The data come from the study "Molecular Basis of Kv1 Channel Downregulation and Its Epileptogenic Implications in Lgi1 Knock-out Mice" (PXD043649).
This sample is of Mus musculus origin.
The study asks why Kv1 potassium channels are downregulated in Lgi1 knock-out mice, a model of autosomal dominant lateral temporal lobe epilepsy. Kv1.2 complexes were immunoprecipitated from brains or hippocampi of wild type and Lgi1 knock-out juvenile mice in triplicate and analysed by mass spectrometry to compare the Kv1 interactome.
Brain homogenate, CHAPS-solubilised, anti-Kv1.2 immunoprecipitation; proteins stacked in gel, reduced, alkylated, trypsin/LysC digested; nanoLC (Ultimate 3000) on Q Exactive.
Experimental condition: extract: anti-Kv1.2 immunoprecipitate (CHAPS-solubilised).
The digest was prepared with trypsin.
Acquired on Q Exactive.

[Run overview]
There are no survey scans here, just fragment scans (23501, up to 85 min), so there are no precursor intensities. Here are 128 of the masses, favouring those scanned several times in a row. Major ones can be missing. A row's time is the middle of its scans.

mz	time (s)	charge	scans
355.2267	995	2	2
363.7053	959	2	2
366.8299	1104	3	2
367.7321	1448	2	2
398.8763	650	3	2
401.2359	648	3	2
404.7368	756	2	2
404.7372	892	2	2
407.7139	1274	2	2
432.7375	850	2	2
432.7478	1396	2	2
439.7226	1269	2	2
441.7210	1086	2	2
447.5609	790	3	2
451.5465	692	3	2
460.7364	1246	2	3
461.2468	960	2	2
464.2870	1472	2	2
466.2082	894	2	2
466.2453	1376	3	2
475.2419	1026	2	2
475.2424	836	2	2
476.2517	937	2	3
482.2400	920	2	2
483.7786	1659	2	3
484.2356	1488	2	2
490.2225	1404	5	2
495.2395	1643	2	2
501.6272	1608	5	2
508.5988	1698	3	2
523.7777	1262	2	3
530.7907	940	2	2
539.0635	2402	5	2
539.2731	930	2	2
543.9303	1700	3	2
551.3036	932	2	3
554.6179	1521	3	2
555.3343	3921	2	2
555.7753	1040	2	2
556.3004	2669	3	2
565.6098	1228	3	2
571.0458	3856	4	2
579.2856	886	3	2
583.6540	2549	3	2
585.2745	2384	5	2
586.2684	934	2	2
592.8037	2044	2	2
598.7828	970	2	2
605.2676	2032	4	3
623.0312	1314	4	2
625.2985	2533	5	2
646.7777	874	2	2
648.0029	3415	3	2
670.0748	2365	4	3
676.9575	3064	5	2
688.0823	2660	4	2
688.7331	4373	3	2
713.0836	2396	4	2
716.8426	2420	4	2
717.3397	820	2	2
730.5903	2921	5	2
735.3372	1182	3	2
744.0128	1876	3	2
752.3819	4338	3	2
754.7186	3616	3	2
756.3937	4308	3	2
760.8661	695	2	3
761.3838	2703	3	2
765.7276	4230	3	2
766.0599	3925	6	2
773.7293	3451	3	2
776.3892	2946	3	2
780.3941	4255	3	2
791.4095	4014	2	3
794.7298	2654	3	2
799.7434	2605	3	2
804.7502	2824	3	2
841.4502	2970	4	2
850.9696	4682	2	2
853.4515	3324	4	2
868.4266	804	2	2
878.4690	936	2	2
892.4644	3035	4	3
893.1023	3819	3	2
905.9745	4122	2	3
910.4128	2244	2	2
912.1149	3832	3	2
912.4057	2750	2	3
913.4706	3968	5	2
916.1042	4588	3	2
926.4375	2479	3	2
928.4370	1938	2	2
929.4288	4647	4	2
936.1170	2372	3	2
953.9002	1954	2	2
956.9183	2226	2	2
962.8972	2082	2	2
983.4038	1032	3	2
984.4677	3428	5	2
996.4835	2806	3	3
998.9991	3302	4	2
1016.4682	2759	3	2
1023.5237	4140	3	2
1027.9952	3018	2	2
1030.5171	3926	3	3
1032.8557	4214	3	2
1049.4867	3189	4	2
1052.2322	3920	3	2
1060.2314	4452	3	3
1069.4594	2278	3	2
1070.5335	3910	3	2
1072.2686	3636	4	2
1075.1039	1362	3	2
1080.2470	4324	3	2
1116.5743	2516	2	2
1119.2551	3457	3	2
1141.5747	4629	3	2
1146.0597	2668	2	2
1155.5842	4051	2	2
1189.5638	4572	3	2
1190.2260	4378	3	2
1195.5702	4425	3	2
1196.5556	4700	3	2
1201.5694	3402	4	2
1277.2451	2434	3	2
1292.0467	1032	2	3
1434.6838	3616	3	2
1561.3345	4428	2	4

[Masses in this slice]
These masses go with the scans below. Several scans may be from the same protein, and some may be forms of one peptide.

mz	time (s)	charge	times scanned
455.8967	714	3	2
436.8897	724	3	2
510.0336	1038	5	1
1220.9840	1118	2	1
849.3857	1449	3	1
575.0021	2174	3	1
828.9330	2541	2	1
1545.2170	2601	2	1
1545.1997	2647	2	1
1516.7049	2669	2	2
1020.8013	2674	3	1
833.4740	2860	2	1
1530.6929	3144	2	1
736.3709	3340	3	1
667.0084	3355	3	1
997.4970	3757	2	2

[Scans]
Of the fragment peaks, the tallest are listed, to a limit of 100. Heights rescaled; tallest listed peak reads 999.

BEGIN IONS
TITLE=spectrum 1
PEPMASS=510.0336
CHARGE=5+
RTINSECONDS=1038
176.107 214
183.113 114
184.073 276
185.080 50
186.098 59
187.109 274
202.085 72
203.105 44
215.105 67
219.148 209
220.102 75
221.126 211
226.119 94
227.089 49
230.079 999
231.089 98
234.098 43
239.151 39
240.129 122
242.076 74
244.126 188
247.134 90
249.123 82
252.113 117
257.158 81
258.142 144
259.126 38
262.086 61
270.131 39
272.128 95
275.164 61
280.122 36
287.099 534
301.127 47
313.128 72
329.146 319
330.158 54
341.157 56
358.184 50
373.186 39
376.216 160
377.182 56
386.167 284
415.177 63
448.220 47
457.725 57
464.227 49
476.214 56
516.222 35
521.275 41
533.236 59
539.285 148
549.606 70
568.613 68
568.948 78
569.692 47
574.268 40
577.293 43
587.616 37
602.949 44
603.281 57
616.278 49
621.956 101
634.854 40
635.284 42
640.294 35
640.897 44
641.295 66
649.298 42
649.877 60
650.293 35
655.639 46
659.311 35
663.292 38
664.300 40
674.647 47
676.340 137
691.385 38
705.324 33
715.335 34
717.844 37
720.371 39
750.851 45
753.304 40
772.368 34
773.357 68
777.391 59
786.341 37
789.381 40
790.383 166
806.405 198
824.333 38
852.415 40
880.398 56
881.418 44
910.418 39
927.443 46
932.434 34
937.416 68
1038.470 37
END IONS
Peaks accounted for:
y5+++ 226.119
y2-NH3+ 258.142
b6-NH3++ 330.158
y3+ 376.216
y7++ 464.227
y4-H2O+ 521.275
y4+ 539.285
b6-NH3+ 659.311
b6+ 676.340
y6-H2O+ 772.368
y6-NH3+ 773.357
y6+ 790.383
y7-NH3+ 910.418
y7+ 927.443
ID: RGDVFTC[Carbamidomethyl]SVM[Oxidation]HEALHNHYTQK (fairly confident)

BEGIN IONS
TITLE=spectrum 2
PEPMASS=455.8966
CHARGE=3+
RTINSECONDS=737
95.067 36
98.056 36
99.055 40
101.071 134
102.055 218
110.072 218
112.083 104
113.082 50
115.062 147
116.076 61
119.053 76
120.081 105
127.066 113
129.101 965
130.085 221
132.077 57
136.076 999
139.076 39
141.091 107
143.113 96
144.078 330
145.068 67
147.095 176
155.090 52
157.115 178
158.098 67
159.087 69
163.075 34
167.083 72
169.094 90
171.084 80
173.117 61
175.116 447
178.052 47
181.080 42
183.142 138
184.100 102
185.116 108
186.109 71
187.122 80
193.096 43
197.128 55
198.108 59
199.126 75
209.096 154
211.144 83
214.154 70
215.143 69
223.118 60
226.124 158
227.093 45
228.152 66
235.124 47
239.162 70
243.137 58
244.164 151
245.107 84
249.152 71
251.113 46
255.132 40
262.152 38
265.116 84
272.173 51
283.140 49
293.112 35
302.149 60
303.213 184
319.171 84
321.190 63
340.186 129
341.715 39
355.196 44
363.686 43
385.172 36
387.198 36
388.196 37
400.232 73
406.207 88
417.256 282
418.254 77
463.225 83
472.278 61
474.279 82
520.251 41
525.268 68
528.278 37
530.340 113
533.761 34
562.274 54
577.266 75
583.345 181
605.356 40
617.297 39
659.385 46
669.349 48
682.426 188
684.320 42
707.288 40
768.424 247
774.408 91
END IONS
Peaks accounted for:
E immonium 102.055
Y immonium 136.076
a1+ 144.078
y1+ 175.116
a2+ 272.173
b2-NH3+ 283.140
y2+ 303.213
y5-H2O++ 321.190
y3-NH3+ 400.232
y3+ 417.256
b3+ 463.225
y4+ 530.340
y8++ 533.761
y5+ 659.385
y6+ 774.408
ID: [Carbamidomethyl]-NKYEDEINKR (doubtful) or NKYE[Carbamidomethyl]DEINKR (doubtful) or NK[Carbamidomethyl]YEDEINKR (doubtful)
Source protein: Keratin, type II cytoskeletal 1 (KRT1, P04264, Homo sapiens) (or a close relative), a common contaminant, if the peptide is right

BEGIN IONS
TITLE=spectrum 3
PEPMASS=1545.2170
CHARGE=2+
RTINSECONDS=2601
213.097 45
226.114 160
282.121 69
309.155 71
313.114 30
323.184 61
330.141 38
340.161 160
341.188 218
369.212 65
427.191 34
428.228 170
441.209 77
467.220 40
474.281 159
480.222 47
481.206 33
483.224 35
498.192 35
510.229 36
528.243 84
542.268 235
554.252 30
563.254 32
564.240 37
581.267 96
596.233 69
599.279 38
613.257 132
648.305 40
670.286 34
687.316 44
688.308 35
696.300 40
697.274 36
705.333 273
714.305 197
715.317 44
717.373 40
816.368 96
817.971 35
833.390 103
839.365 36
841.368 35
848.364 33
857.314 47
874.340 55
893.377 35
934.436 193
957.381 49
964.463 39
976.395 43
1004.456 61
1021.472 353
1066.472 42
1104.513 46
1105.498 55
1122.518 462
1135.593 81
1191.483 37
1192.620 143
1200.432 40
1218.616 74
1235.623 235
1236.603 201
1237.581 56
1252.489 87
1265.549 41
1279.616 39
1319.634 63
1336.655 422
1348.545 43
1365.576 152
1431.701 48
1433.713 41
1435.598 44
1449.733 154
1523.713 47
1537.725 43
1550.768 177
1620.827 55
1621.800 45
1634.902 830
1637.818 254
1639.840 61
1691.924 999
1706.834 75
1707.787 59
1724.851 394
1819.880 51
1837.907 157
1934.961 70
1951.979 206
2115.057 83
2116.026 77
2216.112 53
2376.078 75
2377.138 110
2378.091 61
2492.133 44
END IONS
Peaks accounted for:
int. SH[Carbamidomethyl] 282.121
b3-H2O+ 309.155
y2-H2O+ 323.184
int. QNS 330.141
int. PQN 340.161
y2+ 341.188
int. PQNS 427.191
y3+ 428.228
b4+ 441.209
b5-H2O+ 510.229
b5+ 528.243
y4+ 542.268
b6-H2O+ 581.267
b6+ 599.279
int. PQNSAD 613.257
y5-H2O+ 687.316
y5-NH3+ 688.308
b7-H2O+ 696.300
b7-NH3+ 697.274
y5+ 705.333
b7+ 714.305
y6-NH3+ 816.368
y6+ 833.390
b8-NH3+ 857.314
b8+ 874.340
y7+ 934.436
b9-H2O+ 957.381
y8-NH3+ 1004.456
y8+ 1021.472
y9-H2O+ 1104.513
y9-NH3+ 1105.498
y9+ 1122.518
b11+ 1252.489
y11-NH3+ 1319.634
y11+ 1336.655
b12-NH3+ 1348.545
b12+ 1365.576
b13-NH3+ 1435.598
y12+ 1449.733
y13+ 1550.768
y14+ 1637.818
y15-H2O+ 1706.834
y15+ 1724.851
y16+ 1837.907
y17-NH3+ 1934.961
y17+ 1951.979
y18+ 2115.057
y19+ 2216.112
ID: TPQNSADC[Carbamidomethyl]TYNLSSTLTLTSTQYNSH[Carbamidomethyl]K (leaning)

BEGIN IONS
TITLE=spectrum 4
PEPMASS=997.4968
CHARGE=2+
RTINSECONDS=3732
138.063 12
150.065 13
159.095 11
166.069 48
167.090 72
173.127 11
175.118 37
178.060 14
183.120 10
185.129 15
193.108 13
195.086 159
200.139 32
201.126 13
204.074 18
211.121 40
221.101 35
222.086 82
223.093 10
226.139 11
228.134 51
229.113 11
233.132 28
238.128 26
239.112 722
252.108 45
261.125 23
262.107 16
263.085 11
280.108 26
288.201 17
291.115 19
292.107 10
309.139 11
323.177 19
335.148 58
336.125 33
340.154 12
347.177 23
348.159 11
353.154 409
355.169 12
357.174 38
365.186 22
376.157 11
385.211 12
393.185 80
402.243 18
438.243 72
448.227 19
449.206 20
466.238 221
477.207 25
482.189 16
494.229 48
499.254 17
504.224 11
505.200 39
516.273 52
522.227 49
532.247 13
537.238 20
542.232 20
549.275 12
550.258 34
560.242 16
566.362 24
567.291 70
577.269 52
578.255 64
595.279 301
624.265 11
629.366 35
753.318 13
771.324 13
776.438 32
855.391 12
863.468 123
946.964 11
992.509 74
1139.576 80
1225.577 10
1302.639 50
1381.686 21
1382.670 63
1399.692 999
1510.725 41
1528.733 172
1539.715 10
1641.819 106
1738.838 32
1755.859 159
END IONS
Peaks accounted for:
y1+ 175.118
int. NL-CO 200.139
b2-H2O+ 221.101
int. NL 228.134
b2+ 239.112
int. HN 252.108
y2+ 288.201
b3-NH3+ 336.125
b3+ 353.154
int. NLE 357.174
y3+ 402.243
a4+ 438.243
b4-H2O+ 448.227
b4+ 466.238
int. HNLE 494.229
y4-NH3+ 499.254
b5-H2O+ 577.269
b5-NH3+ 578.255
b5+ 595.279
int. PYFES 624.265
y5+ 629.366
int. PYFESF 771.324
y6+ 776.438
b7+ 855.391
y7+ 863.468
y15++ 946.964
y8+ 992.509
y9+ 1139.576
y10+ 1302.639
y11-H2O+ 1381.686
y11-NH3+ 1382.670
y11+ 1399.692
y12-H2O+ 1510.725
y12+ 1528.733
y13+ 1641.819
y14-NH3+ 1738.838
y14+ 1755.859
ID: THNLEPYFESFINNLR (confident)
Source protein: Keratin, type II cytoskeletal 1 (KRT1, P04264, Homo sapiens) (or a close relative), a common contaminant

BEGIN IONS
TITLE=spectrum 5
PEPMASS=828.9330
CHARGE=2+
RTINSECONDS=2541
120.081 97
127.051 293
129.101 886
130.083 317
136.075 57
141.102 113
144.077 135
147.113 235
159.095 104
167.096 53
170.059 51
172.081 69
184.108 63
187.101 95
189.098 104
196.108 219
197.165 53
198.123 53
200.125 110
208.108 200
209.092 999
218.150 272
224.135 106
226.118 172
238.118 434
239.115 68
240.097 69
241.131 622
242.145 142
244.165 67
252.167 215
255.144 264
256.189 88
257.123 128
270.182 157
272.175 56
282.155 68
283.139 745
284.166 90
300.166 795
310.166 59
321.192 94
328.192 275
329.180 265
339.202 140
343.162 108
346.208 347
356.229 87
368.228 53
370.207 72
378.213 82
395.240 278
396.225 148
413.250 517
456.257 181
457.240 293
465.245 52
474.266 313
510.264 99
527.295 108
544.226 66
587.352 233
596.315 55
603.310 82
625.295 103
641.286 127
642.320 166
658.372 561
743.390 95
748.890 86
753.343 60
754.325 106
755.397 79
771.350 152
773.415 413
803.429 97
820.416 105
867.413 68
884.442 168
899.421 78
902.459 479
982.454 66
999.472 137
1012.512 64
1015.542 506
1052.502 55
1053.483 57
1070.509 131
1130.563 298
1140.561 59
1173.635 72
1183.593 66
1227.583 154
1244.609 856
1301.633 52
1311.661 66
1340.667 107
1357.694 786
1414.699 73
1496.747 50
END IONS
Peaks accounted for:
y1-H2O+ 129.101
a1+ 144.077
y1+ 147.113
y2+ 218.150
int. QQ 257.123
b2-H2O+ 282.155
b2-NH3+ 283.139
b2+ 300.166
y3-NH3+ 329.180
int. LND 343.162
y3+ 346.208
int. KLN 356.229
int. LQQ 370.207
b3-H2O+ 395.240
b3-NH3+ 396.225
b3+ 413.250
y4-H2O+ 456.257
y4-NH3+ 457.240
y4+ 474.266
b4-NH3+ 510.264
b4+ 527.295
y5+ 587.352
b5-NH3+ 625.295
b5+ 642.320
b6+ 755.397
y7+ 773.415
precursor-NH3++ 820.416
b7-NH3+ 867.413
b7+ 884.442
y8+ 902.459
b8-NH3+ 982.454
b8+ 999.472
y9+ 1015.542
b9-H2O+ 1052.502
b9-NH3+ 1053.483
b9+ 1070.509
y10+ 1130.563
b10+ 1183.593
y11-NH3+ 1227.583
y11+ 1244.609
b11+ 1311.661
y12-NH3+ 1340.667
y12+ 1357.694
ID: [Carbamidomethyl]-NKLNDLEDALQQAK (tentative) or NK[Carbamidomethyl]LNDLEDALQQAK (doubtful)
Source protein: Keratin, type II cytoskeletal 1 (KRT1, P04264, Homo sapiens) (or a close relative), a common contaminant, if the peptide is right

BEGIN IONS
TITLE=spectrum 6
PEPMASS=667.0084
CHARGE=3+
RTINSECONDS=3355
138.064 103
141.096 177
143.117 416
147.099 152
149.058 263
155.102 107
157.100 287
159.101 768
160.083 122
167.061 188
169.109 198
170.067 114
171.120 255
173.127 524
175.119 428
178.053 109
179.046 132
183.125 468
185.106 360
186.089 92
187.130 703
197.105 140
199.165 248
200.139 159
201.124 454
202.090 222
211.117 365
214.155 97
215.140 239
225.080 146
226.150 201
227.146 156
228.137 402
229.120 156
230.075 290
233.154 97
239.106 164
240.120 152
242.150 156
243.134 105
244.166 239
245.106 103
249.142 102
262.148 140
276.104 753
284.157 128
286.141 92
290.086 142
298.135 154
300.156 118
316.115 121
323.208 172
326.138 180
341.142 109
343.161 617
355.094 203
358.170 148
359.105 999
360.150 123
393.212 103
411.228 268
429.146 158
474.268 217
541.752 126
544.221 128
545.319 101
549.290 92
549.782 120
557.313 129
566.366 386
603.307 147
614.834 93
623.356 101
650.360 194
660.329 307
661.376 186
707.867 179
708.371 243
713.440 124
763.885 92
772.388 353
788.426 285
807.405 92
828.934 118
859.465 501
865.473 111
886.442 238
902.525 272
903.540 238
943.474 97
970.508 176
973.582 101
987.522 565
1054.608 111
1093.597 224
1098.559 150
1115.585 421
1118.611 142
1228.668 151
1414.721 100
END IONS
Peaks accounted for:
y1+ 175.119
a2+ 200.139
b2+ 228.137
y4-NH3++ 229.120
int. DAL 300.156
int. EDA 316.115
b3-NH3+ 326.138
b3+ 343.161
y4+ 474.268
y9-H2O++ 549.290
y9-NH3++ 549.782
y10++ 614.834
y11++ 650.360
y5+ 660.329
y12++ 707.867
y12++ iso1 708.371
y13-NH3++ 763.885
y13++ 772.388
y6+ 788.426
y14++ 828.934
y7+ 859.465
y15++ 886.442
y16++ 943.474
y8-NH3+ 970.508
y8+ 987.522
y9-NH3+ 1098.559
y9+ 1115.585
y10+ 1228.668
y12+ 1414.721
ID: LNDLEDALQQAKE[Carbamidomethyl]DLAR (tentative) or LNDLEDALQQAK[Carbamidomethyl]EDLAR (doubtful)
Source protein: Keratin, type II cytoskeletal 1 (KRT1, P04264, Homo sapiens) (or a close relative), a common contaminant, if the peptide is right

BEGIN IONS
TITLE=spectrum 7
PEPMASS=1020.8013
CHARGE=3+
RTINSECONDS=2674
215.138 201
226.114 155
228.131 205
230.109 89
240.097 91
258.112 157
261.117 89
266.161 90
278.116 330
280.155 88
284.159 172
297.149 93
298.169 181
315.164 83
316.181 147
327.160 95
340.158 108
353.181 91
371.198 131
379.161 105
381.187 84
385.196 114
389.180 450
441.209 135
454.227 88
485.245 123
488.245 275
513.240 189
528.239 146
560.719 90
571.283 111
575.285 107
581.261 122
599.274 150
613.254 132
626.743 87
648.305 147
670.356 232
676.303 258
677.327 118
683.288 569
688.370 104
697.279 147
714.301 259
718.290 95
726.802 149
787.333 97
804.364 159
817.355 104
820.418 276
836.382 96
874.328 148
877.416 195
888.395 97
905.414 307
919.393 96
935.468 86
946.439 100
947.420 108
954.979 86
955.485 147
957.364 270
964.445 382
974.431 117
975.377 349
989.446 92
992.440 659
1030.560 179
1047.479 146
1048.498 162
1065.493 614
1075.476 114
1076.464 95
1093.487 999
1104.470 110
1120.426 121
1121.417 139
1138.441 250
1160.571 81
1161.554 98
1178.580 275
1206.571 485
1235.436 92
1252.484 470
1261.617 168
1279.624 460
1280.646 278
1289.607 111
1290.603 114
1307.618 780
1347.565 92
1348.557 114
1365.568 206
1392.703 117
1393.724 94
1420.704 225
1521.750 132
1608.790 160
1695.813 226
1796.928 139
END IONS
Peaks accounted for:
int. TL 215.138
int. NLS 315.164
int. PQN 340.158
int. TYN 379.161
y3-H2O+ 381.187
b4+ 441.209
y4+ 513.240
b5+ 528.239
a6+ 571.283
b6-H2O+ 581.261
b6+ 599.274
int. PQNSAD 613.254
y5+ 676.303
b7-NH3+ 697.279
b7+ 714.301
y6-NH3+ 787.333
y6+ 804.364
b8+ 874.328
y7+ 905.414
b9-H2O+ 957.364
y8-H2O+ 974.431
b9+ 975.377
y8+ 992.440
y9-H2O+ 1075.476
y9-NH3+ 1076.464
y9+ 1093.487
b10-H2O+ 1120.426
b10-NH3+ 1121.417
b10+ 1138.441
y10+ 1206.571
b11+ 1252.484
y11-H2O+ 1289.607
y11-NH3+ 1290.603
y11+ 1307.618
b12-H2O+ 1347.565
b12-H2O+ iso1 1348.557
b12+ 1365.568
y12+ 1420.704
y13+ 1521.750
y14+ 1608.790
y15+ 1695.813
ID: TPQNSADC[Carbamidomethyl]TYNLSSTLTLTSTQYNSHK[Formyl] (leaning) or TPQNSADC[Carbamidomethyl]TYNLSSTLTLTSTQYNS[Formyl]HK (doubtful)

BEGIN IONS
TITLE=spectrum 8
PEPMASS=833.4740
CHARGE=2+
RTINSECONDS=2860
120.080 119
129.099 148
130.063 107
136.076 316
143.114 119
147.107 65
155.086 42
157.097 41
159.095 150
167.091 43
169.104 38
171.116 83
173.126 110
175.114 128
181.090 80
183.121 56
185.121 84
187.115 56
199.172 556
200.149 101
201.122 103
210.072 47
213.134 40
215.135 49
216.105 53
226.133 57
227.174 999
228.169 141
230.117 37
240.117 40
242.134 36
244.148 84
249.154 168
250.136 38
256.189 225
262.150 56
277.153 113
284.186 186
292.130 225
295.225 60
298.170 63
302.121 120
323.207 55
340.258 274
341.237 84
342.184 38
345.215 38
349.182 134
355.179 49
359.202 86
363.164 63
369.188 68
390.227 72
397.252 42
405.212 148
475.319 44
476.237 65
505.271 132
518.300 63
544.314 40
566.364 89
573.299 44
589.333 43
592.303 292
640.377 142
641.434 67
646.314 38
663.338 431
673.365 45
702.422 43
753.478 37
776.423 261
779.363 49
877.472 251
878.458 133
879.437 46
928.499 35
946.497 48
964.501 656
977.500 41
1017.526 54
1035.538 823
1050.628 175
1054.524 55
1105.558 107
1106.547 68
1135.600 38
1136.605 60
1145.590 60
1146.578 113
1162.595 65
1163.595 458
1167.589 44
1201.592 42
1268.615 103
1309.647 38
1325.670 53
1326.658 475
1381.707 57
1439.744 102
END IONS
Peaks accounted for:
Y immonium 136.076
b2+ 227.174
y2+ 262.150
b3+ 340.258
y3+ 349.182
y5+ 505.271
y6+ 592.303
y7-NH3+ 646.314
y7+ 663.338
y8+ 776.423
y9+ 877.472
y10-H2O+ 946.497
y10+ 964.501
y11-H2O+ 1017.526
y11+ 1035.538
ID: LLIYKASTLASGVSSR (confident)

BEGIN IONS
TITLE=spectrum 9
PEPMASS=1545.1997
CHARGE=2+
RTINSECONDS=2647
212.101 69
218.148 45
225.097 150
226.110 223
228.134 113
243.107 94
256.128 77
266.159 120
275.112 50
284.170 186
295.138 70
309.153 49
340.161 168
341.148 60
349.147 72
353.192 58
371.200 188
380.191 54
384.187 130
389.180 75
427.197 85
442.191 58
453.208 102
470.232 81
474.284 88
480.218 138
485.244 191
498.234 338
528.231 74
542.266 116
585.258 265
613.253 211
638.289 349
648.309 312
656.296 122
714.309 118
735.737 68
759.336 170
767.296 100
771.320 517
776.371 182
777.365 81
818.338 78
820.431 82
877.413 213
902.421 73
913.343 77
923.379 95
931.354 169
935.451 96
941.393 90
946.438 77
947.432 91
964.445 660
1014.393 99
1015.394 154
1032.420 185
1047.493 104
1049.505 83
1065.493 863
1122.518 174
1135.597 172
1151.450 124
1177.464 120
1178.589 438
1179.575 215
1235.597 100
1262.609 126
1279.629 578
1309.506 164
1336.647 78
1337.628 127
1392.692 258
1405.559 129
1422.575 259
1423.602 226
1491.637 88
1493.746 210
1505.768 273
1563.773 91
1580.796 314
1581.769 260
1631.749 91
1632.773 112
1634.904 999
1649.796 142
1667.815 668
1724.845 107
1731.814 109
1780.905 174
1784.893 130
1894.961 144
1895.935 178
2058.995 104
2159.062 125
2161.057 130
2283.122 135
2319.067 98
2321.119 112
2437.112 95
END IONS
Peaks accounted for:
int. SH 225.097
a2+ 228.134
int. QN 243.107
b2+ 256.128
y2-H2O+ 266.159
y2+ 284.170
int. PQN 340.161
y3-H2O+ 353.192
y3+ 371.200
b3+ 384.187
a4+ 470.232
b4-H2O+ 480.218
y4+ 485.244
b4+ 498.234
b5+ 585.258
int. PQNSAD 613.253
b6-H2O+ 638.289
y5+ 648.309
b6+ 656.296
y6-NH3+ 759.336
b7+ 771.320
y6+ 776.371
y7+ 877.413
b8-H2O+ 913.343
b8+ 931.354
y8-H2O+ 946.438
y8-NH3+ 947.432
y8+ 964.445
b9-H2O+ 1014.393
b9-NH3+ 1015.394
b9+ 1032.420
y9-H2O+ 1047.493
y9+ 1065.493
b10-H2O+ 1177.464
y10+ 1178.589
y11-NH3+ 1262.609
y11+ 1279.629
b11+ 1309.506
y12+ 1392.692
b12-NH3+ 1405.559
b12+ 1422.575
b13-H2O+ 1491.637
y13+ 1493.746
y14-NH3+ 1563.773
y14+ 1580.796
y15-H2O+ 1649.796
y15+ 1667.815
y16+ 1780.905
y17+ 1894.961
y19+ 2159.062
y20+ 2319.067
ID: [Carbamidomethyl]-TPQNSADC[Carbamidomethyl]TYNLSSTLTLTSTQYNSHK (leaning)

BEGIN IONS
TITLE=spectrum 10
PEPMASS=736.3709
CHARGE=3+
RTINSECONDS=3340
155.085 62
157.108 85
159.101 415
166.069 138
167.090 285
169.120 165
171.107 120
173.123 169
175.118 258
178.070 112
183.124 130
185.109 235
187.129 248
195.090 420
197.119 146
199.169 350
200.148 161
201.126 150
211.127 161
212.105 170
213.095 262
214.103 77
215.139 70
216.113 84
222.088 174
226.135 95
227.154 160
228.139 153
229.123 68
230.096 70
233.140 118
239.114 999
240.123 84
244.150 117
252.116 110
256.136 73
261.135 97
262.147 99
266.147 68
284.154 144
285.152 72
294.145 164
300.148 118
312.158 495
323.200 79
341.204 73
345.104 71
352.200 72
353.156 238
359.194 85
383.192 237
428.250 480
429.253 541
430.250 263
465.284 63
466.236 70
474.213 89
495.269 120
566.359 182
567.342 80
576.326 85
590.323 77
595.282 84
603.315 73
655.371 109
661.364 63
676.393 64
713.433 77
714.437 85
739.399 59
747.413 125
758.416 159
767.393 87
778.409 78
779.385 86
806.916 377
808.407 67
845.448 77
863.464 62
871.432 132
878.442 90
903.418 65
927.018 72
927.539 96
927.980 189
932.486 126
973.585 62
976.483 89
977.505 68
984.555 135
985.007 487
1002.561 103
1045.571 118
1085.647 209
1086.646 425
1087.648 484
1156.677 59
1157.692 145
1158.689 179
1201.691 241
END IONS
Peaks accounted for:
y1-H2O+ 157.108
y1+ 175.118
b2+ 239.114
b3+ 353.156
b4+ 466.236
b5+ 595.282
y9++ 603.315
y5-NH3+ 655.371
y12++ 806.916
y13++ 871.432
y14++ 927.980
y15-NH3++ 976.483
y15++ 985.007
y8-NH3+ 1002.561
ID: THNLEPYFE[Carbamidomethyl]SFINNLRR (doubtful)
Source protein: Keratin, type II cytoskeletal 1 (KRT1, P04264, Homo sapiens) (or a close relative), a common contaminant, if the peptide is right

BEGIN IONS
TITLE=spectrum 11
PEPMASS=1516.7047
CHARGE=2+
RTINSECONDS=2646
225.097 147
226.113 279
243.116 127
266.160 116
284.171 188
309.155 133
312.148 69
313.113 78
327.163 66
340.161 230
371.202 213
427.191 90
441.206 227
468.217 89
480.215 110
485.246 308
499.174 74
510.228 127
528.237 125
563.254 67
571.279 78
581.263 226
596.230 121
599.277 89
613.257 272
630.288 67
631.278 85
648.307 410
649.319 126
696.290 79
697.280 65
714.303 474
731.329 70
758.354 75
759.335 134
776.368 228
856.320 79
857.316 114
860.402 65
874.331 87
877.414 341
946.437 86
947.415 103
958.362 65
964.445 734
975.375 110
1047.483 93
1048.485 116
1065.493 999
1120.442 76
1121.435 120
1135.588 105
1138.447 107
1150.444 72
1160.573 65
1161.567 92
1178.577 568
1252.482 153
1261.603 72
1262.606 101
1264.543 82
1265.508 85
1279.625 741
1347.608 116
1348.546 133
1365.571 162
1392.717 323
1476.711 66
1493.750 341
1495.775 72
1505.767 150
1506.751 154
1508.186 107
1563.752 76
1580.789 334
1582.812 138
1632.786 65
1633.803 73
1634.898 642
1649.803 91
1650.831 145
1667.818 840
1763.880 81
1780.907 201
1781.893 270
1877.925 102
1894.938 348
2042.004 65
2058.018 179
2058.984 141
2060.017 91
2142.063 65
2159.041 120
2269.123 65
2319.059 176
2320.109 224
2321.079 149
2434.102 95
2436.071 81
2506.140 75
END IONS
Peaks accounted for:
int. SH 225.097
y2-H2O+ 266.160
y2+ 284.171
b3-H2O+ 309.155
b3+ 327.163
int. PQN 340.161
y3+ 371.202
int. PQNS 427.191
b4+ 441.206
y4-NH3+ 468.217
y4+ 485.246
b5-H2O+ 510.228
b5+ 528.237
a6+ 571.279
b6-H2O+ 581.263
b6+ 599.277
int. PQNSAD 613.257
y5-NH3+ 631.278
y5+ 648.307
b7-H2O+ 696.290
b7-NH3+ 697.280
b7+ 714.303
y6-H2O+ 758.354
y6-NH3+ 759.335
y6+ 776.368
b8-H2O+ 856.320
b8-NH3+ 857.316
b8+ 874.331
y7+ 877.414
y8-H2O+ 946.437
y8-NH3+ 947.415
b9-NH3+ 958.362
y8+ 964.445
b9+ 975.375
y9-H2O+ 1047.483
y9-H2O+ iso1 1048.485
y9+ 1065.493
b10-H2O+ 1120.442
b10+ 1138.447
y10-H2O+ 1160.573
y10-H2O+ iso1 1161.567
y10+ 1178.577
b11+ 1252.482
y11-H2O+ 1261.603
y11-NH3+ 1262.606
y11+ 1279.625
b12-NH3+ 1348.546
b12+ 1365.571
y12+ 1392.717
y13-NH3+ 1476.711
y13+ 1493.750
precursor-NH3++ 1508.186
y14-NH3+ 1563.752
y14+ 1580.789
y15-H2O+ 1649.803
y15+ 1667.818
y16-NH3+ 1763.880
y16+ 1780.907
y17-NH3+ 1877.925
y17+ 1894.938
y18+ 2058.018
y19+ 2159.041
y20+ 2319.059
y21+ 2434.102
ID: TPQNSADC[Carbamidomethyl]TYNLSSTLTLTSTQYNSHK (confident)

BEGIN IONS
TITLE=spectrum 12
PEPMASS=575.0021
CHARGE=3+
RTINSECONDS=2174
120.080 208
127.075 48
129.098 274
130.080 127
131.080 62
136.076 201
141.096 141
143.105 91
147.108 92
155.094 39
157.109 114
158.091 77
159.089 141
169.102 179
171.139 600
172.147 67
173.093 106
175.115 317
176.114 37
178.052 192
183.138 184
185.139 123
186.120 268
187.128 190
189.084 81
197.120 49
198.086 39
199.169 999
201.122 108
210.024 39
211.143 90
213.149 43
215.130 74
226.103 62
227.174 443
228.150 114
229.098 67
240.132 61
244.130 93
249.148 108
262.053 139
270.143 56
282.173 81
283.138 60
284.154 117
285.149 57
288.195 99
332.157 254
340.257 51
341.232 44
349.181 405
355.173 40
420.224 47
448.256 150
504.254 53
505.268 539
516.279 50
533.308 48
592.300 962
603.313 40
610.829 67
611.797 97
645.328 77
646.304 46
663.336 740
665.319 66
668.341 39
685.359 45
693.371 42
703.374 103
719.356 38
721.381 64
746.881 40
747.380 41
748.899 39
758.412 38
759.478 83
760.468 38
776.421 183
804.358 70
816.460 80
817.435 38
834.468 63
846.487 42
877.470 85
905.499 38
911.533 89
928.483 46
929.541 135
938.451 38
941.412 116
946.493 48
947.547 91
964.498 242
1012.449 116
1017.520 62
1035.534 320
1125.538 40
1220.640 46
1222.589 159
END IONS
Relative to scan 8, the neutral mass is about 57.05 Da heavier. Shared peaks include scan 8's y3+, y5+, y6+, y7+, y8+, y9+, y10+ and y11+.
Peaks accounted for:
Y immonium 136.076
y1-H2O+ 157.109
y1-NH3+ 158.091
b2+ 227.174
y5-H2O++ 244.130
y3-NH3+ 332.157
b3+ 340.257
y3+ 349.181
int. YK[Carbamidomethyl]A 420.224
y5+ 505.268
int. IYK[Carbamidomethyl]A 533.308
y6+ 592.300
y12++ 610.829
y7-H2O+ 645.328
y7-NH3+ 646.304
y7+ 663.336
y14++ 748.899
y8-H2O+ 758.412
b6+ 759.478
y8+ 776.421
y9+ 877.470
b8-H2O+ 929.541
y10-H2O+ 946.493
b8+ 947.547
y10+ 964.498
y11-H2O+ 1017.520
y11+ 1035.534
y12+ 1220.640
ID: LLIYK[Carbamidomethyl]ASTLASGVSSR (fairly confident)

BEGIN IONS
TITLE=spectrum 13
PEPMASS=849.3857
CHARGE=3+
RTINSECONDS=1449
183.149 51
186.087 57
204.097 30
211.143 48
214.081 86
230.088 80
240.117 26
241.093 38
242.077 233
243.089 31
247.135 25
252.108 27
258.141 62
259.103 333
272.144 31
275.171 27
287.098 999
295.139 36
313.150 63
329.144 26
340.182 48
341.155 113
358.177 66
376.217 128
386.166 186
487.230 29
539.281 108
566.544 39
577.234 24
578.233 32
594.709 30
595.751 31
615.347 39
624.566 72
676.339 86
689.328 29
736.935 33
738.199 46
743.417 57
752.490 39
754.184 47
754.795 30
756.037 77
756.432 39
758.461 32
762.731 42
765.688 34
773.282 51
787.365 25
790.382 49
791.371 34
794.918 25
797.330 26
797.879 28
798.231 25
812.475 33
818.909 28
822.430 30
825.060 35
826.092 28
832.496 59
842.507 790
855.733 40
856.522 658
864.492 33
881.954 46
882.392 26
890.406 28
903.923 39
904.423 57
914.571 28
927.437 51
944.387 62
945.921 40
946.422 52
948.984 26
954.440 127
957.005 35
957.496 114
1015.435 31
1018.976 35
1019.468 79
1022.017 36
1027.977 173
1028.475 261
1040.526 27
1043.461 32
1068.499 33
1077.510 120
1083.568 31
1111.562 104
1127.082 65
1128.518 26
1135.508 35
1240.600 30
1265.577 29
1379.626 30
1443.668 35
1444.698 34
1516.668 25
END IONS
Same neutral mass as scan 1, in a different charge state, but 7 min later. The peaks in common include that scan's b6+, y3+, y4+, y6+ and y7+.
Peaks accounted for:
y2-NH3+ 258.141
y2+ 275.171
y3+ 376.217
y4+ 539.281
b6+ 676.339
y11++ 689.328
y6+ 790.382
y7+ 927.437
y8+ 1040.526
y9+ 1111.562
y10+ 1240.600
ID: RGDVFTC[Carbamidomethyl]SVM[Oxidation]HEALHNHYTQK (fairly confident)

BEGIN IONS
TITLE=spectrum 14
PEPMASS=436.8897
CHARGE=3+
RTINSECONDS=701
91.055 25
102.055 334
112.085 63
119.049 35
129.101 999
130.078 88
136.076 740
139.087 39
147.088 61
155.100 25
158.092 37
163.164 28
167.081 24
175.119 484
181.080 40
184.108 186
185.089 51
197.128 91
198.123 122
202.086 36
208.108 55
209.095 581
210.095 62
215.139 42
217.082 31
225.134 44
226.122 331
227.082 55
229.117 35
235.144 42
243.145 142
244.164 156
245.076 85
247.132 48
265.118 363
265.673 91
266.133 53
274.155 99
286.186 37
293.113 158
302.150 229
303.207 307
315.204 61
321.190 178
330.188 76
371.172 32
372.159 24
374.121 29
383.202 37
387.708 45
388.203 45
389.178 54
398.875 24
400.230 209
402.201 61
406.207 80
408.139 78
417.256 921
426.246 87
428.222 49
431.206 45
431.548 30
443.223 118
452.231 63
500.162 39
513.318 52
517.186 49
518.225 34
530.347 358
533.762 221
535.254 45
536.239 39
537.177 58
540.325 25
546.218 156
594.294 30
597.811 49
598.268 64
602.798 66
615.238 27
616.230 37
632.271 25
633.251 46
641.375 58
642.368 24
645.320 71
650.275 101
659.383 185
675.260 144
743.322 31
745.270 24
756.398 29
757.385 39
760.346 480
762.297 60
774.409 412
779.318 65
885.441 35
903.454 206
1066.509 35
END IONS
Peaks accounted for:
E immonium 102.055
Y immonium 136.076
y1-NH3+ 158.092
y1+ 175.119
int. ED-CO 217.082
b2-H2O+ 225.134
b2-NH3+ 226.122
b2+ 243.145
int. ED 245.076
int. YE-CO 265.118
y4++ 265.673
y2-NH3+ 286.186
int. YE 293.113
y5-H2O++ 321.190
int. EDE 374.121
y6++ 387.708
b3-H2O+ 388.203
b3-NH3+ 389.178
y9+++ 398.875
y3-NH3+ 400.230
b3+ 406.207
int. YED 408.139
y3+ 417.256
precursor-NH3+++ 431.206
y7-H2O++ 443.223
y7++ 452.231
y4-NH3+ 513.318
b4-NH3+ 518.225
y4+ 530.347
y8++ 533.762
b4+ 535.254
y9++ 597.811
b5-H2O+ 632.271
b5-NH3+ 633.251
y5-H2O+ 641.375
b5+ 650.275
y5+ 659.383
y6-H2O+ 756.398
y6-NH3+ 757.385
b6-NH3+ 762.297
y6+ 774.409
b6+ 779.318
y7-H2O+ 885.441
y7+ 903.454
y8+ 1066.509
ID: NKYEDEINKR (confident)
Source protein: Keratin, type II cytoskeletal 1 (KRT1, P04264, Homo sapiens) (or a close relative), a common contaminant

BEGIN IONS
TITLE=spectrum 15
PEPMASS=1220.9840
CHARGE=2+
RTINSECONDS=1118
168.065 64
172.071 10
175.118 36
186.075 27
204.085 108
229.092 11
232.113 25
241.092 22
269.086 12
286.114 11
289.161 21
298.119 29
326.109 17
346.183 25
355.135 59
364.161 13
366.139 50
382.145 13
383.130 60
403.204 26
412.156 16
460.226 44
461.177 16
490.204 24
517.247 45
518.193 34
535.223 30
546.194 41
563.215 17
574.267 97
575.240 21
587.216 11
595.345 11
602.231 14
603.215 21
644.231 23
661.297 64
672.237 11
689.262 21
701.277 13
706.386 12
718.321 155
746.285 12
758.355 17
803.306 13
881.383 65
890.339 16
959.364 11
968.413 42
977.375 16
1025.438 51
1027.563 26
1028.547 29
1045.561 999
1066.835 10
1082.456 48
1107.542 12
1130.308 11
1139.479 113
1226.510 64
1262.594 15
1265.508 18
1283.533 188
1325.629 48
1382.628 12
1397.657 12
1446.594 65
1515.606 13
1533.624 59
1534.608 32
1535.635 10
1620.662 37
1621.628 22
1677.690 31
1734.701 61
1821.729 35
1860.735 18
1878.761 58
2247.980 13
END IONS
Peaks accounted for: none
ID: unknown

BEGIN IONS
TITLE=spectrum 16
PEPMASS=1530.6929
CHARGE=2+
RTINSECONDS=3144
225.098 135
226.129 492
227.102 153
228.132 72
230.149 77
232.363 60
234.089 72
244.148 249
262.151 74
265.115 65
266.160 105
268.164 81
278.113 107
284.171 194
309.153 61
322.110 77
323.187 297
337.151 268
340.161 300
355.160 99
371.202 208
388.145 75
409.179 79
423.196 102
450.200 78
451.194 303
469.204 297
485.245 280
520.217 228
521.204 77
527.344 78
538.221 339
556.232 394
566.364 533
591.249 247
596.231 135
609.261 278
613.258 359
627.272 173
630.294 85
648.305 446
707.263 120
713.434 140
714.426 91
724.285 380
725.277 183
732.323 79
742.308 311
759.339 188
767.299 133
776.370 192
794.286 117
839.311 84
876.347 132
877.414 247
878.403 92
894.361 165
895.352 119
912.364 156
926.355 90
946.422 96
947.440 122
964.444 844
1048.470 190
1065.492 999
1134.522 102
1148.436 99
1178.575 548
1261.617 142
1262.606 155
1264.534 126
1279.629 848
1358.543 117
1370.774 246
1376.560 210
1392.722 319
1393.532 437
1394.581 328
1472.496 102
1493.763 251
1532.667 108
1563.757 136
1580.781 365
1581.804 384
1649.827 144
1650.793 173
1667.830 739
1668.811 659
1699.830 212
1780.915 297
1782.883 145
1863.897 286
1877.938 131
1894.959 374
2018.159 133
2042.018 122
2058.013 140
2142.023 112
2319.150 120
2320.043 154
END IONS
Peaks accounted for:
int. SH 225.098
b2+ 227.102
int. NL 228.132
int. TY 265.115
y2-H2O+ 266.160
int. YN 278.113
y2+ 284.171
b3-H2O+ 337.151
int. PQN 340.161
b3+ 355.160
y3+ 371.202
int. NSAD 388.145
b4-H2O+ 451.194
b4+ 469.204
y4+ 485.245
b5-H2O+ 538.221
b5+ 556.232
b6-H2O+ 609.261
int. PQNSAD 613.258
b6+ 627.272
y5-H2O+ 630.294
y5+ 648.305
b7-H2O+ 724.285
b7-NH3+ 725.277
b7+ 742.308
y6-NH3+ 759.339
y6+ 776.370
y7+ 877.414
y8-H2O+ 946.422
y8+ 964.444
y9-NH3+ 1048.470
y9+ 1065.492
b10-H2O+ 1148.436
y10+ 1178.575
y11-H2O+ 1261.617
y11-NH3+ 1262.606
y11+ 1279.629
b12-NH3+ 1376.560
y12+ 1392.722
y13+ 1493.763
y14-NH3+ 1563.757
y14+ 1580.781
y15-H2O+ 1649.827
y15-NH3+ 1650.793
y15+ 1667.830
y16+ 1780.915
y17-NH3+ 1877.938
y17+ 1894.959
y18+ 2058.013
y19-NH3+ 2142.023
ID: [Formyl]-TPQNSADC[Carbamidomethyl]TYNLSSTLTLTSTQYNSHK (tentative) or T[Formyl]PQNSADC[Carbamidomethyl]TYNLSSTLTLTSTQYNSHK (tentative)

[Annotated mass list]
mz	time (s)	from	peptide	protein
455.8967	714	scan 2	[Carbamidomethyl]-NKYEDEINKR (only a guess)	KRT1 of Homo sapiens (or a close relative), a contaminant, if the peptide is right
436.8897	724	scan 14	NKYEDEINKR	KRT1 of Homo sapiens (or a close relative), a contaminant
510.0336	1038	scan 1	RGDVFTC[Carbamidomethyl]SVM[Oxidation]HEALHNHYTQK	-
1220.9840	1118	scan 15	unlabelled	-
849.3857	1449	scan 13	RGDVFTC[Carbamidomethyl]SVM[Oxidation]HEALHNHYTQK	-
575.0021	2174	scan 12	LLIYK[Carbamidomethyl]ASTLASGVSSR	-
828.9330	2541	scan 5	[Carbamidomethyl]-NKLNDLEDALQQAK (only a guess)	KRT1 of Homo sapiens (or a close relative), a contaminant, if the peptide is right
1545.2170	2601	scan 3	TPQNSADC[Carbamidomethyl]TYNLSSTLTLTSTQYNSH[Carbamidomethyl]K (uncertain)	-
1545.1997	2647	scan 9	[Carbamidomethyl]-TPQNSADC[Carbamidomethyl]TYNLSSTLTLTSTQYNSHK (uncertain)	-
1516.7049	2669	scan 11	TPQNSADC[Carbamidomethyl]TYNLSSTLTLTSTQYNSHK	-
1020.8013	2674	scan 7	TPQNSADC[Carbamidomethyl]TYNLSSTLTLTSTQYNSHK[Formyl] (site uncertain)	-
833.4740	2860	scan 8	LLIYKASTLASGVSSR	-
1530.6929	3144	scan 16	[Formyl]-TPQNSADC[Carbamidomethyl]TYNLSSTLTLTSTQYNSHK (only a guess)	-
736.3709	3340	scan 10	THNLEPYFE[Carbamidomethyl]SFINNLRR (only a guess)	KRT1 of Homo sapiens (or a close relative), a contaminant, if the peptide is right
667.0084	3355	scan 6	LNDLEDALQQAKE[Carbamidomethyl]DLAR (uncertain)	KRT1 of Homo sapiens (or a close relative), a contaminant, if the peptide is right
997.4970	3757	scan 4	THNLEPYFESFINNLR	KRT1 of Homo sapiens (or a close relative), a contaminant

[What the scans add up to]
- Scans 4 and 14: 2 peptides of Keratin, type II cytoskeletal 1 (KRT1, P04264, Homo sapiens), a common contaminant. These scans cover residues 224-239 and 268-277 of its 644 residues. 1 of the peptides could also come from a close relative. Scans 2, 5, 6 and 10 may belong here too.